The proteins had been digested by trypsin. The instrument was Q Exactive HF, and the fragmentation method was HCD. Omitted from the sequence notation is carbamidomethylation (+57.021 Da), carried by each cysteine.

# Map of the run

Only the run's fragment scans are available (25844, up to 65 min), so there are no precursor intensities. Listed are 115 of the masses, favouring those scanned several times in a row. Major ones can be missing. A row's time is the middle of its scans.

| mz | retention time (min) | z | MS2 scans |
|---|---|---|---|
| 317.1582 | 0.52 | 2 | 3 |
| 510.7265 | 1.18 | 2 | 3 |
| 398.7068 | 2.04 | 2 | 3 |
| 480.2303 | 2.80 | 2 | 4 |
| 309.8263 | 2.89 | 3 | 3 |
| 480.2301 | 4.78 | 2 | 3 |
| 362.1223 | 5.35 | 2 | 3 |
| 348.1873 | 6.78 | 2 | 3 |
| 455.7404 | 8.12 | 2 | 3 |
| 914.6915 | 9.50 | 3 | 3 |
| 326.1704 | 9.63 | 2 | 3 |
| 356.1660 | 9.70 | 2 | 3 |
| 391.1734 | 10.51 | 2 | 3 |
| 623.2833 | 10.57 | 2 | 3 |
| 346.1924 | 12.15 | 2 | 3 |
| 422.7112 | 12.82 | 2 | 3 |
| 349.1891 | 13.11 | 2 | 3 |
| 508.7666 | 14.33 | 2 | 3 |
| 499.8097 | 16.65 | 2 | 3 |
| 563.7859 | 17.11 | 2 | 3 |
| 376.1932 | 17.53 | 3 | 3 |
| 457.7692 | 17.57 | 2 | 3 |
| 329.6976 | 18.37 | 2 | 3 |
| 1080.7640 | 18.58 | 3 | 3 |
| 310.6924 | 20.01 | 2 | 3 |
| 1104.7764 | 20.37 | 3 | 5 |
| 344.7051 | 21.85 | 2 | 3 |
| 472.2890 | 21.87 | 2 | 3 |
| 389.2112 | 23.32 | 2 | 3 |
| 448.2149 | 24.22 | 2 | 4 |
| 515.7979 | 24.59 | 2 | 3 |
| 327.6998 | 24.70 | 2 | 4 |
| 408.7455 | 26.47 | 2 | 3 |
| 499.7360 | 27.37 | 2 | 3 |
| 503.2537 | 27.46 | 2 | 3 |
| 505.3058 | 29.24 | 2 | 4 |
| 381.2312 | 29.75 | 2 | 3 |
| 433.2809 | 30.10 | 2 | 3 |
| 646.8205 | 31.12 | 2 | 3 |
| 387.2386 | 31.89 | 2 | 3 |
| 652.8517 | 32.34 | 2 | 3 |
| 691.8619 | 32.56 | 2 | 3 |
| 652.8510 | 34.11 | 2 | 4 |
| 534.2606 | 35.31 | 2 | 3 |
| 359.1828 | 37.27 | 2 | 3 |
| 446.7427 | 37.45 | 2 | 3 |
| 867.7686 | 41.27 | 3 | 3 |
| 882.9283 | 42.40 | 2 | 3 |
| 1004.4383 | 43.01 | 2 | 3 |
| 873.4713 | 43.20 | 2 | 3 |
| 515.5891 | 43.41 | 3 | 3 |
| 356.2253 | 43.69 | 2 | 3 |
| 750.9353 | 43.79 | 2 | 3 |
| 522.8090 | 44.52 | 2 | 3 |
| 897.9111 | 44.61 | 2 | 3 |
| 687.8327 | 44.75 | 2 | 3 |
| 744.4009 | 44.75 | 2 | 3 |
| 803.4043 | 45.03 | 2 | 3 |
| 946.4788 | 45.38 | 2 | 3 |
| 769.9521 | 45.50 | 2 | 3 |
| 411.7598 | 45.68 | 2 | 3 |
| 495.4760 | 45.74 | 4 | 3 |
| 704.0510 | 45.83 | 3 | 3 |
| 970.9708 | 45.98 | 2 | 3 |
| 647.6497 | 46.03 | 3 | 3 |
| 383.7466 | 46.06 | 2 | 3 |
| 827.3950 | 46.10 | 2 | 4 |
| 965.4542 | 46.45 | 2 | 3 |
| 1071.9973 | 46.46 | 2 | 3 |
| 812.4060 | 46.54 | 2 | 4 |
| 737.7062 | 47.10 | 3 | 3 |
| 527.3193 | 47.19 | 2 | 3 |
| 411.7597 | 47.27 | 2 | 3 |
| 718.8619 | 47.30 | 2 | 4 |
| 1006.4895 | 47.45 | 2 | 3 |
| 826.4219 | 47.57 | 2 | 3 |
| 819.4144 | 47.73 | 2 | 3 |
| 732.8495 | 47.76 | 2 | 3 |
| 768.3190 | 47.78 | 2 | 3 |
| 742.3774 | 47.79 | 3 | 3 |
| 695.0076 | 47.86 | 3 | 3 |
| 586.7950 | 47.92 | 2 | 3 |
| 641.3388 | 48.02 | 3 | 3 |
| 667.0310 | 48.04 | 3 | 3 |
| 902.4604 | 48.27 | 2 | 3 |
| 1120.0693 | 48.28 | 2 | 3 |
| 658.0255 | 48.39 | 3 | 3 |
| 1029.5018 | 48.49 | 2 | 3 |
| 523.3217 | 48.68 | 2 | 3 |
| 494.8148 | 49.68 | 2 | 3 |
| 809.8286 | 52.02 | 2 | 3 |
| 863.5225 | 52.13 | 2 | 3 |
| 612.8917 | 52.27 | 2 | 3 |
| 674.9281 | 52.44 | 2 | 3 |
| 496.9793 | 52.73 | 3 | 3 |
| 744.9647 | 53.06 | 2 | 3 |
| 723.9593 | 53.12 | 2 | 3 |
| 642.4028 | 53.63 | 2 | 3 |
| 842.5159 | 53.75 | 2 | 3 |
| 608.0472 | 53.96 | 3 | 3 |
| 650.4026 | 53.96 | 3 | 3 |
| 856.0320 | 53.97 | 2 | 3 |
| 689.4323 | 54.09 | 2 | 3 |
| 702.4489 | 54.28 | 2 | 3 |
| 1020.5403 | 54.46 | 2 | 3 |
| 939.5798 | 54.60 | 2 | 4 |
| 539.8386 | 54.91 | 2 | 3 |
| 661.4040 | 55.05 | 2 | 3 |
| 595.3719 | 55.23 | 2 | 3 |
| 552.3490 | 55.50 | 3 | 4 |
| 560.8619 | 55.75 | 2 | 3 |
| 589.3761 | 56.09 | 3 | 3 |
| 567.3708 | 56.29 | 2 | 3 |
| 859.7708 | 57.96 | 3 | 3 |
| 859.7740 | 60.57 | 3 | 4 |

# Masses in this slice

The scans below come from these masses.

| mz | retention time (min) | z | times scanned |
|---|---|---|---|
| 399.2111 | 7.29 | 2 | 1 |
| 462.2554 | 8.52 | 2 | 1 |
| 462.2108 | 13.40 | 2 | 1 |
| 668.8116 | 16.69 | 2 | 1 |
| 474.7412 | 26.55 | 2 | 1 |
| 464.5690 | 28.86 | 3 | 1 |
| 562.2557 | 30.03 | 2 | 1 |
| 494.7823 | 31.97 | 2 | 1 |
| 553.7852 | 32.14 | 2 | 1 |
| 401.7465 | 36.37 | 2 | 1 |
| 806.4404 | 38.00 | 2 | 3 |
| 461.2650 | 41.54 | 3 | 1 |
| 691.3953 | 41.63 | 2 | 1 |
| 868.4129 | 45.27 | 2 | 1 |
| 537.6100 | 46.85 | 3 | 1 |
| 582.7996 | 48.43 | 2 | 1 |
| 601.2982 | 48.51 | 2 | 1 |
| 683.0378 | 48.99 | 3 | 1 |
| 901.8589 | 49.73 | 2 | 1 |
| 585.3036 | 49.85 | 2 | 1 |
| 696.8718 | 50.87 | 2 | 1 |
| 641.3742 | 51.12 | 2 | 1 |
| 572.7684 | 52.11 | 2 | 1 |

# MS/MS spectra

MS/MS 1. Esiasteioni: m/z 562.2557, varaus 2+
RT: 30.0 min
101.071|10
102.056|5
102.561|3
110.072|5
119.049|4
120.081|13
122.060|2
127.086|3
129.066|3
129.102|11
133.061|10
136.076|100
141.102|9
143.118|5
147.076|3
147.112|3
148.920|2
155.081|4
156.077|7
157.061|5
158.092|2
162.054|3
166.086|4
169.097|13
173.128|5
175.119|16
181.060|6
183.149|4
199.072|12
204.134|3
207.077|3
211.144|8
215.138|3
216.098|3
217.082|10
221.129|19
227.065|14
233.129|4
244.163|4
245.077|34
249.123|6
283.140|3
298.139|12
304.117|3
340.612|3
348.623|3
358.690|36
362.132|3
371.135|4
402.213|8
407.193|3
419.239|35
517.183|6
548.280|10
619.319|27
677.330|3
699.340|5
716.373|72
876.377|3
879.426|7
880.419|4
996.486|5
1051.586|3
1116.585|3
Peak assignments: y1 +R at 175.12, y3 +PF at 419.24, y4 +E at 548.28, y5 +A at 619.32, y6 +P at 716.37, y6^2+ at 358.69, b2 +ED at 245.08, y1-NH3 at 158.09, y3-NH3 at 402.21, y6-NH3 at 699.34, b2-H2O at 227.07, a1 at 102.06, a2 at 217.08, int PA-CO at 141.10, int PA at 169.10, int PAE at 298.14, F immonium at 120.08, Y immonium at 136.08
Likeliest peptide: EDYPAEPFR
Conf.: 99%

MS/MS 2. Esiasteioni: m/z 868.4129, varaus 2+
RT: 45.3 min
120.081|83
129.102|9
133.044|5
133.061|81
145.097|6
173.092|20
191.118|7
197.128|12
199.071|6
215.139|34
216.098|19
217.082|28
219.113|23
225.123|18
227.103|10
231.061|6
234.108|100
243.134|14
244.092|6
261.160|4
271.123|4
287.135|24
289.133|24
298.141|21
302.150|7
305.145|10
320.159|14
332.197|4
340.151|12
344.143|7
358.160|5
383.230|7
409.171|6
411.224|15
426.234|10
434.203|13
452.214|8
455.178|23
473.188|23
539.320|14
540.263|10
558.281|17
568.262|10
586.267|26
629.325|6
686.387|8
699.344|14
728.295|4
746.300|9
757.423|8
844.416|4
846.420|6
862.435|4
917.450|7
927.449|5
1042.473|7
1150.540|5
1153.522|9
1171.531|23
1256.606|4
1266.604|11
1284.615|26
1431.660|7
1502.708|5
Peak assignments: y1 +N at 133.06, y2 +T at 234.11, y3 +A at 305.15, y4 +F at 452.21, y8 at 862.44, b2 +EL at 243.13, b3 +D at 358.16, b4 +D at 473.19, b5 +I at 586.27, b6 +C at 746.30, b10 at 1171.53, b11 +I at 1284.62, b13 +FA at 1502.71, y2-H2O at 216.10, y2-NH3 at 217.08, y3-H2O at 287.14, y4-H2O at 434.20, y8-H2O at 844.42, b2-H2O at 225.12, b3-H2O at 340.15, b4-H2O at 455.18, b5-H2O at 568.26, b6-H2O at 728.30, b10-H2O at 1153.52, b11-H2O at 1266.60, a2 at 215.14, a5 at 558.28, int AT-CO at 145.10, int AT at 173.09, int FA-CO at 191.12, int FA at 219.11, int PE at 227.10, int DD at 231.06, int IF at 261.16, int CK at 289.13, int PEA at 298.14, int FAT-H2O at 302.15, int FAT at 320.16, int AIF at 332.20, int LDD at 344.14, int PEAI at 411.22, int KPEA at 426.23, int PEAIFA at 629.33, F immonium at 120.08, C(cam) immonium at 133.04
Likeliest peptide: ELDDICKPEAIFATN
Conf.: 99%

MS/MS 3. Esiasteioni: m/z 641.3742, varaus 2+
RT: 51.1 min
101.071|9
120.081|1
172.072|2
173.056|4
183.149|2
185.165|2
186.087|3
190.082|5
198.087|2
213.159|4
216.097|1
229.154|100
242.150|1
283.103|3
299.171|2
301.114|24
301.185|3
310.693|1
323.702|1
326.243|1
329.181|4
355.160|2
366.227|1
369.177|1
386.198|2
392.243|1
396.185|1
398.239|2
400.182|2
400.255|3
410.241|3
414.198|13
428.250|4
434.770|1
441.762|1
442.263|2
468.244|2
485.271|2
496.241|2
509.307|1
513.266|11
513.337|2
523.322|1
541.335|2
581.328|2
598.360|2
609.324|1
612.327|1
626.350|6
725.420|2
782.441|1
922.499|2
Peak assignments: y2 +PL at 229.15, b2 +DG at 173.06, b3 +Q at 301.11, b4 +I at 414.20, b5 +V at 513.27, b6 +I at 626.35, b7 +V at 725.42, b8 +G at 782.44, b3-H2O at 283.10, b4-H2O at 396.19, b5-NH3 at 496.24, b6-NH3 at 609.32, b10-H2O at 922.50, a5 at 485.27, int IV-CO at 185.17, int GQ at 186.09, int GTG-H2O at 198.09, int IV at 213.16, int GTG at 216.10, int QI at 242.15, int GQI at 299.17, int IVI at 326.24, int GTGL at 329.18, int GQIV at 398.24, Q immonium at 101.07
Likeliest peptide: DGQIVIVGTGLPL
Conf.: 99%

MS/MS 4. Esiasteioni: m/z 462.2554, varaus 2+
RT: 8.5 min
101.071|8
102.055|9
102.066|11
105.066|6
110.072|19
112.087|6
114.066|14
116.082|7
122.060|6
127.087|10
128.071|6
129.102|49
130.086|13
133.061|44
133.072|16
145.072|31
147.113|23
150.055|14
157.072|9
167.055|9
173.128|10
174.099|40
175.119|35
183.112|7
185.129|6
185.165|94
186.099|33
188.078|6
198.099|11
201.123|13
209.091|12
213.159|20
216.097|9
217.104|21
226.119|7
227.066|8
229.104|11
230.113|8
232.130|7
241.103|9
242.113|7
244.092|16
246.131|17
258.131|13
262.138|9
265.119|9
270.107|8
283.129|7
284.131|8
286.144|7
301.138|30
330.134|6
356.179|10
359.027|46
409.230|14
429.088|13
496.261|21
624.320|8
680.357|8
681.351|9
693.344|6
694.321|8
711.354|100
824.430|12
Peak assignments: y1 +R at 175.12, y3 +PH at 409.23, y4 +S at 496.26, y5 +Q at 624.32, y6 +S at 711.35, y6^2+ at 356.18, y7 +I at 824.43, b2 +VI at 213.16, y6-H2O at 693.34, y6-NH3 at 694.32, a2 at 185.17, Q immonium at 101.07, H immonium at 110.07, R-NH3 immonium at 112.09
Likeliest peptide: VISQSPHR
Conf.: 99%

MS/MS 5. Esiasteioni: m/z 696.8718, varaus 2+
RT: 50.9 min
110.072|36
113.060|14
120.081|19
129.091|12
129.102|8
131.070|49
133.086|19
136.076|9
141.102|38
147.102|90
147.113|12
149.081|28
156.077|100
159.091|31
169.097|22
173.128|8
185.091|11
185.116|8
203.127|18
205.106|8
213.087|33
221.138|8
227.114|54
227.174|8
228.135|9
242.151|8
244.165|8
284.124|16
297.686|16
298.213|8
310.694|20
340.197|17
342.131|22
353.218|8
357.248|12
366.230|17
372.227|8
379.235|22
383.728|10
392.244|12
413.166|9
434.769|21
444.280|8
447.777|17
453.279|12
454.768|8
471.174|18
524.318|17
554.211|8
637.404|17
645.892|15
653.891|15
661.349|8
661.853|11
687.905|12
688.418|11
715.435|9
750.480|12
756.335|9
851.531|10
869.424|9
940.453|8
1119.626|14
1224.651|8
Peak assignments: y1 +H at 156.08, y2 +A at 227.11, y3 +L at 340.20, y4 +L at 453.28, y5 +A at 524.32, y6 +I at 637.40, y7 +L at 750.48, y8 +T at 851.53, y11 +DEE at 1224.65, y12^2+ +P at 661.35, b2 +AP at 169.10, b3 +D at 284.12, b4 +E at 413.17, b7 +ETL at 756.34, b8 +I at 869.42, b9 +A at 940.45, a2 at 141.10, int LIA at 298.21, int PDE at 342.13, int PDEE at 471.17, H immonium at 110.07, y12^2+ iso1 at 661.85
Likeliest peptide: APDEETLIALLAH
Conf.: 99%

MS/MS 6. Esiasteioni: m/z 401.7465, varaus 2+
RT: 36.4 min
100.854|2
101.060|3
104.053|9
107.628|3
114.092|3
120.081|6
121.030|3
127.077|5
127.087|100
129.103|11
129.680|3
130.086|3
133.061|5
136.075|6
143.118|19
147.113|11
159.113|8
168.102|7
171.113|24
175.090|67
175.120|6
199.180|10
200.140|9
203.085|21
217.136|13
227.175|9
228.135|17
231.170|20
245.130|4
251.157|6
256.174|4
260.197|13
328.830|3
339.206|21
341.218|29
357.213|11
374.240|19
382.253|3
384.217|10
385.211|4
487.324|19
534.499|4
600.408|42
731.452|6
Peak assignments: y1 +K at 147.11, y2 +L at 260.20, y3 +N at 374.24, y4 +L at 487.32, y5 +I at 600.41, y6 +M at 731.45, b2 +AM at 203.09, y1-H2O at 129.10, y1-NH3 at 130.09, y3-NH3 at 357.21, a2 at 175.09, int ILN at 341.22, M immonium at 104.05
Likeliest peptide: AMILNLK
Conf.: 99%

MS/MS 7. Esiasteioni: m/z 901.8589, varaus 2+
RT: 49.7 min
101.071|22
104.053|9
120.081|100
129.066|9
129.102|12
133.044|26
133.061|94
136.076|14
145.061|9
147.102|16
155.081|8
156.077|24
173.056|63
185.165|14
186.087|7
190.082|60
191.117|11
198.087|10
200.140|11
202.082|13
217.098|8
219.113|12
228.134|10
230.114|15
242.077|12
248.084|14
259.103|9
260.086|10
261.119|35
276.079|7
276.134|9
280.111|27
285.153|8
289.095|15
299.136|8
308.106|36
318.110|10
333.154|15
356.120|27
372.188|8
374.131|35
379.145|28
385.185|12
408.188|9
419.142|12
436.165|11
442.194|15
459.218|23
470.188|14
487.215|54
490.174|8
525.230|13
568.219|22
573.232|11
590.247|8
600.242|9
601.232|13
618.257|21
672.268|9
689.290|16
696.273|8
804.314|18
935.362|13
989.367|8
Peak assignments: y1 +N at 133.06, y2 +G at 190.08, y3 +A at 261.12, y4 +F at 408.19, y5 +C at 568.22, y6 +Q at 696.27, b2 +DG at 173.06, b3 +S at 260.09, b4 +N at 374.13, b5 +I at 487.22, b6 +M at 618.26, b7 +A at 689.29, b8 +D at 804.31, b9 +M at 935.36, b3-H2O at 242.08, b4-H2O at 356.12, b5-NH3 at 470.19, b6-H2O at 600.24, b6-NH3 at 601.23, b7-NH3 at 672.27, b10-NH3 at 989.37, a2 at 145.06, a5 at 459.22, int AG at 129.07, int FA-CO at 191.12, int NI-CO at 200.14, int SN at 202.08, int FA at 219.11, int NI at 228.13, int TQ at 230.11, int GSN at 259.10, int FAG at 276.13, int CF-CO at 280.11, int QC at 289.10, int CF at 308.11, int MAD at 318.11, int GSNI at 372.19, int CFA at 379.15, int QCF at 436.17, Q immonium at 101.07, M immonium at 104.05, F immonium at 120.08, C(cam) immonium at 133.04
Likeliest peptide: DGSNIMADMATQCFAGN
Conf.: 99%

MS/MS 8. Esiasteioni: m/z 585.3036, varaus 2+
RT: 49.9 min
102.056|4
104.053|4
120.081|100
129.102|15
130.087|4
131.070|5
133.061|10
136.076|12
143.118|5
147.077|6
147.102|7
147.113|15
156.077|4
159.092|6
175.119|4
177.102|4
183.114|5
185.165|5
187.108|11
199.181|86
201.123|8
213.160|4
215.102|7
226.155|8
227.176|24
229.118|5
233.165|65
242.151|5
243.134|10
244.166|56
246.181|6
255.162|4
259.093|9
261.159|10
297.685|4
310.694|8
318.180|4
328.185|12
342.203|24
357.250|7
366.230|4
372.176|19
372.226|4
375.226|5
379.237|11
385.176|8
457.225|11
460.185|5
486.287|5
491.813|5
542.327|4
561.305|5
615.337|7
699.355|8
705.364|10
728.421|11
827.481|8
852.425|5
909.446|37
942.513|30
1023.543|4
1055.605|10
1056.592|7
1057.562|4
Peak assignments: y1 +K at 147.11, y2 +V at 246.18, y3 +E at 375.23, y4 +W at 561.31, y6 +GS at 705.36, y7 +F at 852.43, y8 +G at 909.45, b2 +FI at 261.16, b3 +G at 318.18, y1-H2O at 129.10, y1-NH3 at 130.09, a2 at 233.17, int GSWE at 460.19, E immonium at 102.06, F immonium at 120.08, W immonium at 159.09
Likeliest peptide: FIGFGSWEVK
Conf.: 99%
Probably co-isolated: ILDVLEEIPK, 2+, precursor 584.85. Ions: b2 at 227.18, y2 at 244.17, b3 at 342.20, y3 at 357.25, y5 at 615.34, y6 at 728.42, y8 at 942.51, y9 at 1055.61

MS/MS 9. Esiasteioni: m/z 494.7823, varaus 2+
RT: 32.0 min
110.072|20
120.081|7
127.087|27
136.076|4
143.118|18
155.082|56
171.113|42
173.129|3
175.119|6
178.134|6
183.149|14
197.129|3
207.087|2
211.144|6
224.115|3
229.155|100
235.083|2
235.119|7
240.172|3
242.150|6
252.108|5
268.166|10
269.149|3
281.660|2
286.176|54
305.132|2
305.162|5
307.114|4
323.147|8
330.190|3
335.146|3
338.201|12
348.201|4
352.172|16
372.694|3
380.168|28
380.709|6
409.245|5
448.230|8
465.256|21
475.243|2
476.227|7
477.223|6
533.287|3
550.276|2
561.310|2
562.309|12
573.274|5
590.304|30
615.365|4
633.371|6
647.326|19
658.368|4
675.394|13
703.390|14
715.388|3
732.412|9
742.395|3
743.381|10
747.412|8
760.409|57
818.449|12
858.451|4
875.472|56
Peak assignments: y2 +PL at 229.16, y3 +G at 286.18, y6 +HPI at 633.37, y7 +N at 747.41, y8 +A at 818.45, y9 +G at 875.47, b2 +LG at 171.11, b3 +A at 242.15, b6 +NHP at 590.30, b7 +I at 703.39, b8 +G at 760.41, b8^2+ at 380.71, y2-H2O at 211.14, y3-H2O at 268.17, y9-NH3 at 858.45, b5-H2O at 475.24, b5-NH3 at 476.23, b6-NH3 at 573.27, b8-H2O at 742.40, b8-NH3 at 743.38, a2 at 143.12, a6 at 562.31, a7 at 675.39, a8 at 732.41, int GP-CO at 127.09, int GP at 155.08, int NH-CO at 224.12, int HP at 235.12, int NH at 252.11, int ANH at 323.15, int HPI at 348.20, int GANH at 380.17, H immonium at 110.07
Likeliest peptide: LGANHPIGPL
Conf.: 99%

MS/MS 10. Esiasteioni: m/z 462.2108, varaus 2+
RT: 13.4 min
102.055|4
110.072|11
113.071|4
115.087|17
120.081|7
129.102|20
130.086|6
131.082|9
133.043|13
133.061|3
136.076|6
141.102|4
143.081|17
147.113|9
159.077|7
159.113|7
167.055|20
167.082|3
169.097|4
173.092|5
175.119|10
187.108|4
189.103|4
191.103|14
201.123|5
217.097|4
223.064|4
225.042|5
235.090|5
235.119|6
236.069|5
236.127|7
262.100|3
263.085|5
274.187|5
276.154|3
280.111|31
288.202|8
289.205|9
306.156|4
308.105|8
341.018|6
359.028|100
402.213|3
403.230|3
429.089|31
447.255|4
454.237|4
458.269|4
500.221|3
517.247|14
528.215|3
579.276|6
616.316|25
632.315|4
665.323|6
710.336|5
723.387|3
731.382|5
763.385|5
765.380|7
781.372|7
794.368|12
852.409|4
Peak assignments: y1 +R at 175.12, y4 +NNN at 517.25, y5 +V at 616.32, y6 +F at 763.39, b2 +CF at 308.11, y4-NH3 at 500.22, a1 at 133.04, a2 at 280.11, F immonium at 120.08
Likeliest peptide: CFVNNNR
Conf.: 70%

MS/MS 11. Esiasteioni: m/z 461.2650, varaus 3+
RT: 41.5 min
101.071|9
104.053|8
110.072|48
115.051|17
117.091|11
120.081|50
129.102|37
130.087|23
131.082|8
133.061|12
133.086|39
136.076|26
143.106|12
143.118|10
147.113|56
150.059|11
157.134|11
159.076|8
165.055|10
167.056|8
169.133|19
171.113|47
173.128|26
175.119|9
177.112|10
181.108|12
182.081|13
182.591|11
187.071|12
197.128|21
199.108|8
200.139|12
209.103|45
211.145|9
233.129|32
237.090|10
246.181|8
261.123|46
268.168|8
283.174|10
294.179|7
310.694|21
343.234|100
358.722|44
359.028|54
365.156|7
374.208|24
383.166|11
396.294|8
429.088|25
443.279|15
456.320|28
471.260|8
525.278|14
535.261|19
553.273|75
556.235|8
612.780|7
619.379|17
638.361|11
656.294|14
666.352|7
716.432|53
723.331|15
Peak assignments: y1 +K at 147.11, y2 +V at 246.18, y3 +P at 343.23, y4 +L at 456.32, y5 +Y at 619.38, y6 +P at 716.43, y6^2+ at 358.72, b2 +HA at 209.10, b4 +SS at 383.17, b6 +LG at 553.27, b7 +L at 666.35, y1-H2O at 129.10, y1-NH3 at 130.09, b4-H2O at 365.16, b6-H2O at 535.26, a2 at 181.11, a6 at 525.28, a7 at 638.36, int AS-CO at 131.08, int LG-CO at 143.12, int AS at 159.08, int PV-CO at 169.13, int LG at 171.11, int PV at 197.13, int LP at 211.15, int PY-CO at 233.13, int PY at 261.12, int GLP at 268.17, int LPY at 374.21, int PYLP at 471.26, H immonium at 110.07, Y immonium at 136.08
Likeliest peptide: HASSLGLPYLPVK
Conf.: 99%

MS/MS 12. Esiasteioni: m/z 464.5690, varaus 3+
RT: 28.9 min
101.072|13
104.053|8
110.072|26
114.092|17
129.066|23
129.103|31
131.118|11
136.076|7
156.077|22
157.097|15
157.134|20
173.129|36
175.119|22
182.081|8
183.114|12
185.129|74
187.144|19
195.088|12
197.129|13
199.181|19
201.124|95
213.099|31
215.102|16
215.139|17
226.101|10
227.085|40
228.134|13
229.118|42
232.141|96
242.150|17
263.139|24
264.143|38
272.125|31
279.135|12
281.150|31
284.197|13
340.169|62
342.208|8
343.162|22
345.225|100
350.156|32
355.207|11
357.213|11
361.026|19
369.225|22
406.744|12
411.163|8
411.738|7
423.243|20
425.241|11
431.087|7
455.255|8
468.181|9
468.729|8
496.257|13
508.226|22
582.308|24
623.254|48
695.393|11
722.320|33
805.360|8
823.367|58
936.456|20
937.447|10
Peak assignments: y1 +H at 156.08, y2 +G at 213.10, y3 +H at 350.16, y5 +SA at 508.23, y6 +D at 623.25, y7 +V at 722.32, y8 +T at 823.37, y9 +I at 936.46, y9^2+ at 468.73, b2 +AG at 129.07, b3 +V at 228.13, b4 +D at 343.16, y2-H2O at 195.09, y8-H2O at 805.36, a2 at 101.07, int GVD at 272.13, int DSAH at 411.16, H immonium at 110.07
Likeliest peptide: AGVDIITVDSAHGH
Conf.: 99%

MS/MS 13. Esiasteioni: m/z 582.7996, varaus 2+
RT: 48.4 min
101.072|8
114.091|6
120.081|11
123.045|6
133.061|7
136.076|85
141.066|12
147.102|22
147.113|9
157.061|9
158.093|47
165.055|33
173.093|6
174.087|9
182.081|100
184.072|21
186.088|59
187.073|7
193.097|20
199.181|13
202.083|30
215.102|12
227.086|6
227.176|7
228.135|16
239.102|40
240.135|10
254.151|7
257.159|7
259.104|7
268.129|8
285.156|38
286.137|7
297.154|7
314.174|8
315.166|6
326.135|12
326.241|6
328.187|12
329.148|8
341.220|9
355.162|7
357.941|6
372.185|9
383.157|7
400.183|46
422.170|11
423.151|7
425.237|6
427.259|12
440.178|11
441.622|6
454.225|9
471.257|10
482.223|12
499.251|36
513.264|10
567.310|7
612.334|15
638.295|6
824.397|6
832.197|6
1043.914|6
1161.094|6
Peak assignments: y1 +Y at 182.08, y2 +G at 239.10, y3 +S at 326.14, y4 +N at 440.18, b2 +NA at 186.09, b3 +V at 285.16, b4 +D at 400.18, b5 +V at 499.25, b6 +I at 612.33, y4-H2O at 422.17, y4-NH3 at 423.15, b3-NH3 at 268.13, b4-NH3 at 383.16, b5-NH3 at 482.22, a2 at 158.09, a3 at 257.16, a4 at 372.19, a5 at 471.26, int NS-CO at 174.09, int NS-H2O at 184.07, int II-CO at 199.18, int NS at 202.08, int VD at 215.10, int II at 227.18, int IN at 228.14, int NSG at 259.10, int INS-H2O at 297.15, int VDV at 314.17, int INS at 315.17, int DVI at 328.19, int IIN at 341.22, int VDVI at 427.26, Y immonium at 136.08
Likeliest peptide: NAVDVIINSGY
Conf.: 99%

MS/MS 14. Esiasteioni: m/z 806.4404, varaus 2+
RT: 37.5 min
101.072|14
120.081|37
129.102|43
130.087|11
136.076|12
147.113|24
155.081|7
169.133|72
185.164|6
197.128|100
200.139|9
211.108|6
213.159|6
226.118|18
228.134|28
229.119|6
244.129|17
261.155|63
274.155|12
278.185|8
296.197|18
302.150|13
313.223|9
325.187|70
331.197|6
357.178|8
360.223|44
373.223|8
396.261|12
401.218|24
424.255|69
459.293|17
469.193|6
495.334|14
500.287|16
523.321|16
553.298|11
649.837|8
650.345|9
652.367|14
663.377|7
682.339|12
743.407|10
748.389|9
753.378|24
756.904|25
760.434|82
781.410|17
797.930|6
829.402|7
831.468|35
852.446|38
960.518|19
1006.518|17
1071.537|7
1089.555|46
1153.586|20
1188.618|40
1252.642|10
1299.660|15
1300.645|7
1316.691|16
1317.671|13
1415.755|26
Peak assignments: y1 +K at 147.11, y2 +N at 261.16, y3 +V at 360.22, y4 +V at 459.29, y6 +GF at 663.38, y7 +P at 760.43, y8 +A at 831.47, y9 +E at 960.52, y10 +E at 1089.56, y11 +V at 1188.62, y12 +Q at 1316.69, y13 +V at 1415.76, y14^2+ +P at 756.90, b2 +VP at 197.13, b3 +V at 296.20, b4 +Q at 424.26, b5 +V at 523.32, b6 +E at 652.37, b7 +E at 781.41, b8 +A at 852.45, b10 +PG at 1006.52, b11 +F at 1153.59, y1-H2O at 129.10, y1-NH3 at 130.09, y2-NH3 at 244.13, y7-NH3 at 743.41, y10-H2O at 1071.54, y12-NH3 at 1299.66, y12-H2O^2+ at 649.84, y14-NH3^2+ at 748.39, b3-H2O at 278.19, a2 at 169.13, a4 at 396.26, parent-NH3^2+ at 797.93, int PG at 155.08, int VQ-CO at 200.14, int VE-H2O at 211.11, int APG at 226.12, int VQ at 228.13, int VE at 229.12, int PGF at 302.15, int PVQ at 325.19, int QVE at 357.18, int PGFV at 401.22, int PGFVV at 500.29, int PVQVE at 553.30, int PVQVEE at 682.34, Q immonium at 101.07, F immonium at 120.08
Likeliest peptide: VPVQVEEAPGFVVNK
Conf.: 99%

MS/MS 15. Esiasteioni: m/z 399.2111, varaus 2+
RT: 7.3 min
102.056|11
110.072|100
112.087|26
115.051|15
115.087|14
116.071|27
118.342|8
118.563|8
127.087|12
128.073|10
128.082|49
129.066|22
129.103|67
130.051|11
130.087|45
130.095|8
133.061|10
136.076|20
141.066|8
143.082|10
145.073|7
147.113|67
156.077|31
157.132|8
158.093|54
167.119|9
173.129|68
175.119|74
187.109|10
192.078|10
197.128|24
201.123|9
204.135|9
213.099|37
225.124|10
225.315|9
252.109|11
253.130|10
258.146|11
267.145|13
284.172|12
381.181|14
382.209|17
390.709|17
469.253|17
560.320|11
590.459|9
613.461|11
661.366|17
Peak assignments: no assignments
Likeliest peptide: not identified

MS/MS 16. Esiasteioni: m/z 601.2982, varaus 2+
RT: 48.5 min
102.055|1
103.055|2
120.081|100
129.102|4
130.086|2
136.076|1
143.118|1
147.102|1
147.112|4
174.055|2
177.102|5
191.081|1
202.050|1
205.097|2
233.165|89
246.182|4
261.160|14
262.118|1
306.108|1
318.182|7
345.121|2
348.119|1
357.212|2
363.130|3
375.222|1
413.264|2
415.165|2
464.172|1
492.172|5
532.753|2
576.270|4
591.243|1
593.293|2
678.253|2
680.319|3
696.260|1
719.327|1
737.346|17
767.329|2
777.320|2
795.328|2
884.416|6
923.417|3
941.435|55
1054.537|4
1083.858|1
Against scan 8, the neutral mass is about 31.99 Da heavier. Recurring here: that scan's b2, b3, y1, y2 and y3. Shifted by that mass: that scan's y4 to 593.29, y6 to 737.35, y7 to 884.42, y8 to 941.44.
Peak assignments: y1 +K at 147.11, y2 +V at 246.18, y3 +E at 375.22, y4 +W[+31.9898] at 593.29, y5 +S at 680.32, y6 +G at 737.35, y7 +F at 884.42, y8 +G at 941.44, b2 +FI at 261.16, b3 +G at 318.18, y1-H2O at 129.10, y1-NH3 at 130.09, y3-H2O at 357.21, y4-NH3 at 576.27, y6-H2O at 719.33, y8-H2O at 923.42, a2 at 233.17, int GF-CO at 177.10, int GF at 205.10, int GFG at 262.12, int SW[+31.9898] at 306.11, int GSW[+31.9898]-H2O at 345.12, int W[+31.9898]E at 348.12, int GSW[+31.9898] at 363.13, int GSW[+31.9898]E at 492.17, E immonium at 102.06, F immonium at 120.08
Likeliest peptide: FIGFGSW[+31.9898]EVK
Conf.: 90%

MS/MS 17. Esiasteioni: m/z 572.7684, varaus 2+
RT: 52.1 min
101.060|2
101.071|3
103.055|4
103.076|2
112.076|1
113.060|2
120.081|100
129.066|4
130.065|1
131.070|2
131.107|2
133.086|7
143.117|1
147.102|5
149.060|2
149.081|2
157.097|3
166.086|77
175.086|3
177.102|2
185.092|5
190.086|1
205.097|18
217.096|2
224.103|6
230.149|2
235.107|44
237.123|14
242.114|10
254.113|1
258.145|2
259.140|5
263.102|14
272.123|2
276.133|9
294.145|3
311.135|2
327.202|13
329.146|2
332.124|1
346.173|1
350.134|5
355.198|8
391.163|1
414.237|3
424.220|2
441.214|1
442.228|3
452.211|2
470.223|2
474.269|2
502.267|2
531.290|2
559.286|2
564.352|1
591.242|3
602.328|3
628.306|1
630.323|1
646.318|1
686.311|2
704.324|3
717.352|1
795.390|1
Peak assignments: y1 +F at 166.09, y2 +A at 237.12, y3 +G at 294.15, y4 +F at 441.21, b2 +DF at 263.10, b3 +S at 350.13, b6 +PSG at 591.24, b7 +I at 704.32, y3-H2O at 276.13, b3-H2O at 332.12, b7-H2O at 686.31, a2 at 235.11, int GA-CO at 101.07, int GA at 129.07, int SP-CO at 157.10, int FG-CO at 177.10, int SP at 185.09, int FG at 205.10, int PSG-H2O at 224.10, int PSG at 242.11, int SPS-H2O at 254.11, int SGI at 258.15, int SPS at 272.12, int SPSG at 329.15, int PSGI at 355.20, int PSGIF at 502.27, int PSGIFG at 559.29, F immonium at 120.08
Likeliest peptide: DFSPSGIFGAF
Conf.: 99%

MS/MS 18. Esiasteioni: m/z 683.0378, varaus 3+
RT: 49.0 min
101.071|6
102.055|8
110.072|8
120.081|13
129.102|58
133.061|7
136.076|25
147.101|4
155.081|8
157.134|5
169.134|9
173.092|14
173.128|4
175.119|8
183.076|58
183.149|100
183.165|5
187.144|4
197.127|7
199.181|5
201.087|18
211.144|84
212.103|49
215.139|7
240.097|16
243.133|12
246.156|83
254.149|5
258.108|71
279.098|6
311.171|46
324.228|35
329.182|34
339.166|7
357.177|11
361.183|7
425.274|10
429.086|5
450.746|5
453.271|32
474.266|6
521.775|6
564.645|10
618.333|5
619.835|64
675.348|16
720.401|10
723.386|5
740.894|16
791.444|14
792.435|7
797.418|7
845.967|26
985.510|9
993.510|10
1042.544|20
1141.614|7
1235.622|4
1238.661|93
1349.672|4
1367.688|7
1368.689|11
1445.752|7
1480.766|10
Peak assignments: y1 +R at 175.12, y2 +A at 246.16, y3 +D at 361.18, y4 +L at 474.27, y5^2+ +F at 311.17, y6 +V at 720.40, y7 +A at 791.44, y10 +GGH at 1042.54, y10^2+ at 521.78, y11 +V at 1141.61, y12 +P at 1238.66, y12^2+ at 619.84, y14^2+ +LE at 740.89, y16^2+ +PI at 845.97, b2 +EA at 201.09, b3 +G at 258.11, b4 +V at 357.18, y13-H2O^2+ at 675.35, b2-H2O at 183.08, b3-H2O at 240.10, b4-H2O at 339.17, a1 at 102.06, a2 at 173.09, a4 at 329.18, int VP-CO at 169.13, int PI-CO at 183.15, int VP at 197.13, int PI at 211.14, int LE-CO at 215.14, int LE at 243.13, int GVP at 254.15, int PIL at 324.23, int PILE at 453.27, H immonium at 110.07, F immonium at 120.08
Likeliest peptide: EAGVPILEPVGGHAVFLDAR
Conf.: 99%

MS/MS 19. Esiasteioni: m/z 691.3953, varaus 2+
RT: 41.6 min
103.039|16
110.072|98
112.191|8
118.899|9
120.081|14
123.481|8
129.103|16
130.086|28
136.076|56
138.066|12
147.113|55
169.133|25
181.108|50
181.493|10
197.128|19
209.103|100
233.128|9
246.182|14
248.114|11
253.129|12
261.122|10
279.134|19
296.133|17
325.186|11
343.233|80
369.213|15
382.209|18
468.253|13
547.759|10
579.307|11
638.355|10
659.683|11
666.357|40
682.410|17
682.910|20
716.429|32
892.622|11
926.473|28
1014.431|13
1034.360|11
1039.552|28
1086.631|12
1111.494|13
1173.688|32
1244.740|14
The same neutral mass as scan 11, in a different charge state and at about the same time. Shared peaks include scan 11's b2, b7, y1, y2, y3 and y6.
Peak assignments: y1 +K at 147.11, y2 +V at 246.18, y3 +P at 343.23, y6 +PYL at 716.43, y11 at 1173.69, y12 +A at 1244.74, b2 +HA at 209.10, b3 +S at 296.13, b7 at 666.36, b8^2+ +P at 382.21, b9 +Y at 926.47, b10 +L at 1039.55, y1-H2O at 129.10, y1-NH3 at 130.09, a2 at 181.11, int PV-CO at 169.13, int PV at 197.13, int PY-CO at 233.13, int PY at 261.12, H immonium at 110.07, Y immonium at 136.08
Likeliest peptide: HASSLGLPYLPVK
Conf.: 99%

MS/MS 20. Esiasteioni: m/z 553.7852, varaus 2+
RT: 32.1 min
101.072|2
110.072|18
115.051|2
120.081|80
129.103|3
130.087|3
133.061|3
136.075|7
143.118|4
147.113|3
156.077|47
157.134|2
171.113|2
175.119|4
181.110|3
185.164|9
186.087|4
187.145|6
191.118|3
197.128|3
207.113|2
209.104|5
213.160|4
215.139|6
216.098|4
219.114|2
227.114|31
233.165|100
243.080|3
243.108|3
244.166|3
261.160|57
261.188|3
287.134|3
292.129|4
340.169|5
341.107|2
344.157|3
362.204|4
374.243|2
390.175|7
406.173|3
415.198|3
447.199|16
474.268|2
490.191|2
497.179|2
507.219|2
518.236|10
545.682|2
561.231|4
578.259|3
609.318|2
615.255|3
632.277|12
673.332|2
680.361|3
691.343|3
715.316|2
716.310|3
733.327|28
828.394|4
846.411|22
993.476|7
Peak assignments: y1 +H at 156.08, y2 +A at 227.11, y3 +Y at 390.18, y4 +G at 447.20, y5 +A at 518.24, y6 +N at 632.28, y7 +T at 733.33, y8 +I at 846.41, y9 +F at 993.48, b2 +IF at 261.16, b3 +I at 374.24, y2-H2O at 209.10, y6-NH3 at 615.26, y7-H2O at 715.32, y8-H2O at 828.39, y8-NH3^2+ at 415.20, a2 at 233.17, int NA at 186.09, int IT-CO at 187.15, int IT-H2O at 197.13, int IT at 215.14, int TN at 216.10, int NAG at 243.11, int TNA at 287.13, int AGY at 292.13, int TNAG at 344.16, int FIT at 362.20, int NAGY at 406.17, H immonium at 110.07, F immonium at 120.08, Y immonium at 136.08
Likeliest peptide: IFITNAGYAH
Conf.: 99%

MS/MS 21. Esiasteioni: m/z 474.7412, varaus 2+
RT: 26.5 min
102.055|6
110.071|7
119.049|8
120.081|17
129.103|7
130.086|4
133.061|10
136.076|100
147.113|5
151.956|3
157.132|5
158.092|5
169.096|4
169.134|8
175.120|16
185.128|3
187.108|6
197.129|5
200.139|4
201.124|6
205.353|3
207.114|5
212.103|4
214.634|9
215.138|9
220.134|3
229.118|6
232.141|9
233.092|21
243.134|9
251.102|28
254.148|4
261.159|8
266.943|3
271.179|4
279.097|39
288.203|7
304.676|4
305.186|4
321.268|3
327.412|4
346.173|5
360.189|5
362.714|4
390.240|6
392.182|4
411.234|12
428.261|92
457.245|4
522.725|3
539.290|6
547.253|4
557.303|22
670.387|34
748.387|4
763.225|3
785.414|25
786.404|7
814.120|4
Peak assignments: y1 +R at 175.12, y2 +G at 232.14, y4 +PV at 428.26, y4^2+ at 214.63, y5 +E at 557.30, y6 +L at 670.39, y7 +D at 785.41, b2 +YD at 279.10, b3 +L at 392.18, y1-NH3 at 158.09, y4-NH3 at 411.23, y5-H2O at 539.29, a2 at 251.10, int PV-CO at 169.13, int PV at 197.13, int DL-CO at 201.12, int LE-CO at 215.14, int DL at 229.12, int LE at 243.13, int PVG at 254.15, E immonium at 102.06, Y immonium at 136.08
Likeliest peptide: YDLEPVGR
Conf.: 99%

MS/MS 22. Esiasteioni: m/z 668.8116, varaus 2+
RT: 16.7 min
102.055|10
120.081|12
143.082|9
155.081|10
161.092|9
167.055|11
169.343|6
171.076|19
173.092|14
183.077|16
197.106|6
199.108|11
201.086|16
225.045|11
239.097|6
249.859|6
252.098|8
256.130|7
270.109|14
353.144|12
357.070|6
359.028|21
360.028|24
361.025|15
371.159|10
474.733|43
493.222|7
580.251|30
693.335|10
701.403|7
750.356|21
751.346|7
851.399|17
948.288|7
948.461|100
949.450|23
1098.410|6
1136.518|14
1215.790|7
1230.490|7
Peak assignments: y4 at 493.22, y5 +S at 580.25, y6 +I at 693.34, y7 +G at 750.36, y8 +T at 851.40, y9 +P at 948.46, y9^2+ at 474.73, y11 +ST at 1136.52, b2 +EA at 201.09, b2-H2O at 183.08, b3-H2O at 270.11, b4-H2O at 371.16, a1 at 102.06, a2 at 173.09, int TP at 199.11, int PTG at 256.13
Likeliest peptide: EASTPTGISASCR
Conf.: 99%

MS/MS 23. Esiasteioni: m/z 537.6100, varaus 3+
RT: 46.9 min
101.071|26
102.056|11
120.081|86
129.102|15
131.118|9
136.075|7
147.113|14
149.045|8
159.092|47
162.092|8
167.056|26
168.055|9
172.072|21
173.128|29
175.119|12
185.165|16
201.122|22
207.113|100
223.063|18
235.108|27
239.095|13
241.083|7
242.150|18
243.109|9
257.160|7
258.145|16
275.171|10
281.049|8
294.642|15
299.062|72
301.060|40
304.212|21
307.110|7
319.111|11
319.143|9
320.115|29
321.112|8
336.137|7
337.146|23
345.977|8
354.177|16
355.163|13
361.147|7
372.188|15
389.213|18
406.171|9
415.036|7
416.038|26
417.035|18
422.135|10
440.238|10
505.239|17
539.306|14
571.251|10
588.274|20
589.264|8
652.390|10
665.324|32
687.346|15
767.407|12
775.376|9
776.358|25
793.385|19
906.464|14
Peak assignments: y1 +K at 147.11, y2 +Q at 275.17, y3 +N at 389.21, y5 +EF at 665.32, y6 +Q at 793.39, y7 +L at 906.46, b2 +SF at 235.11, b4 +GN at 406.17, b5 +V at 505.24, y1-H2O at 129.10, y2-H2O at 257.16, y2-NH3 at 258.15, y3-NH3 at 372.19, y6-H2O at 775.38, y6-NH3 at 776.36, b6-H2O at 588.27, b6-NH3 at 589.26, b7-H2O at 687.35, a2 at 207.11, Q immonium at 101.07, E immonium at 102.06, F immonium at 120.08
Likeliest peptide: SFGNVTVLQEFNQK
Conf.: 99%

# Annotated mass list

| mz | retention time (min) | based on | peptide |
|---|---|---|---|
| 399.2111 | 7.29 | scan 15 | unknown |
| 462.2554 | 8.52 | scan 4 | VISQSPHR |
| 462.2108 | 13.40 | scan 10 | CFVNNNR (uncertain) |
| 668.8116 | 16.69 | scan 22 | EASTPTGISASCR |
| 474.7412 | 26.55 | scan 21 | YDLEPVGR |
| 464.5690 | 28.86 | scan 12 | AGVDIITVDSAHGH |
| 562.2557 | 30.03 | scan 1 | EDYPAEPFR |
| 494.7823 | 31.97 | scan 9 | LGANHPIGPL |
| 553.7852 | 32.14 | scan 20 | IFITNAGYAH |
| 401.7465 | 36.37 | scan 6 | AMILNLK |
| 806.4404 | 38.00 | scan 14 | VPVQVEEAPGFVVNK |
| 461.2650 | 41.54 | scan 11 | HASSLGLPYLPVK |
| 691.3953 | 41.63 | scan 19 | HASSLGLPYLPVK |
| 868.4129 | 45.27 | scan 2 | ELDDICKPEAIFATN |
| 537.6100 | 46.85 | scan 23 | SFGNVTVLQEFNQK |
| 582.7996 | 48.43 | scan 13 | NAVDVIINSGY |
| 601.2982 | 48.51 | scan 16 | FIGFGSW[+31.9898]EVK |
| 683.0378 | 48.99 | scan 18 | EAGVPILEPVGGHAVFLDAR |
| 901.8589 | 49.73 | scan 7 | DGSNIMADMATQCFAGN |
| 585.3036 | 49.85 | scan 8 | FIGFGSWEVK |
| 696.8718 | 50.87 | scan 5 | APDEETLIALLAH |
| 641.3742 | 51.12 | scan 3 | DGQIVIVGTGLPL |
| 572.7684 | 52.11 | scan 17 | DFSPSGIFGAF |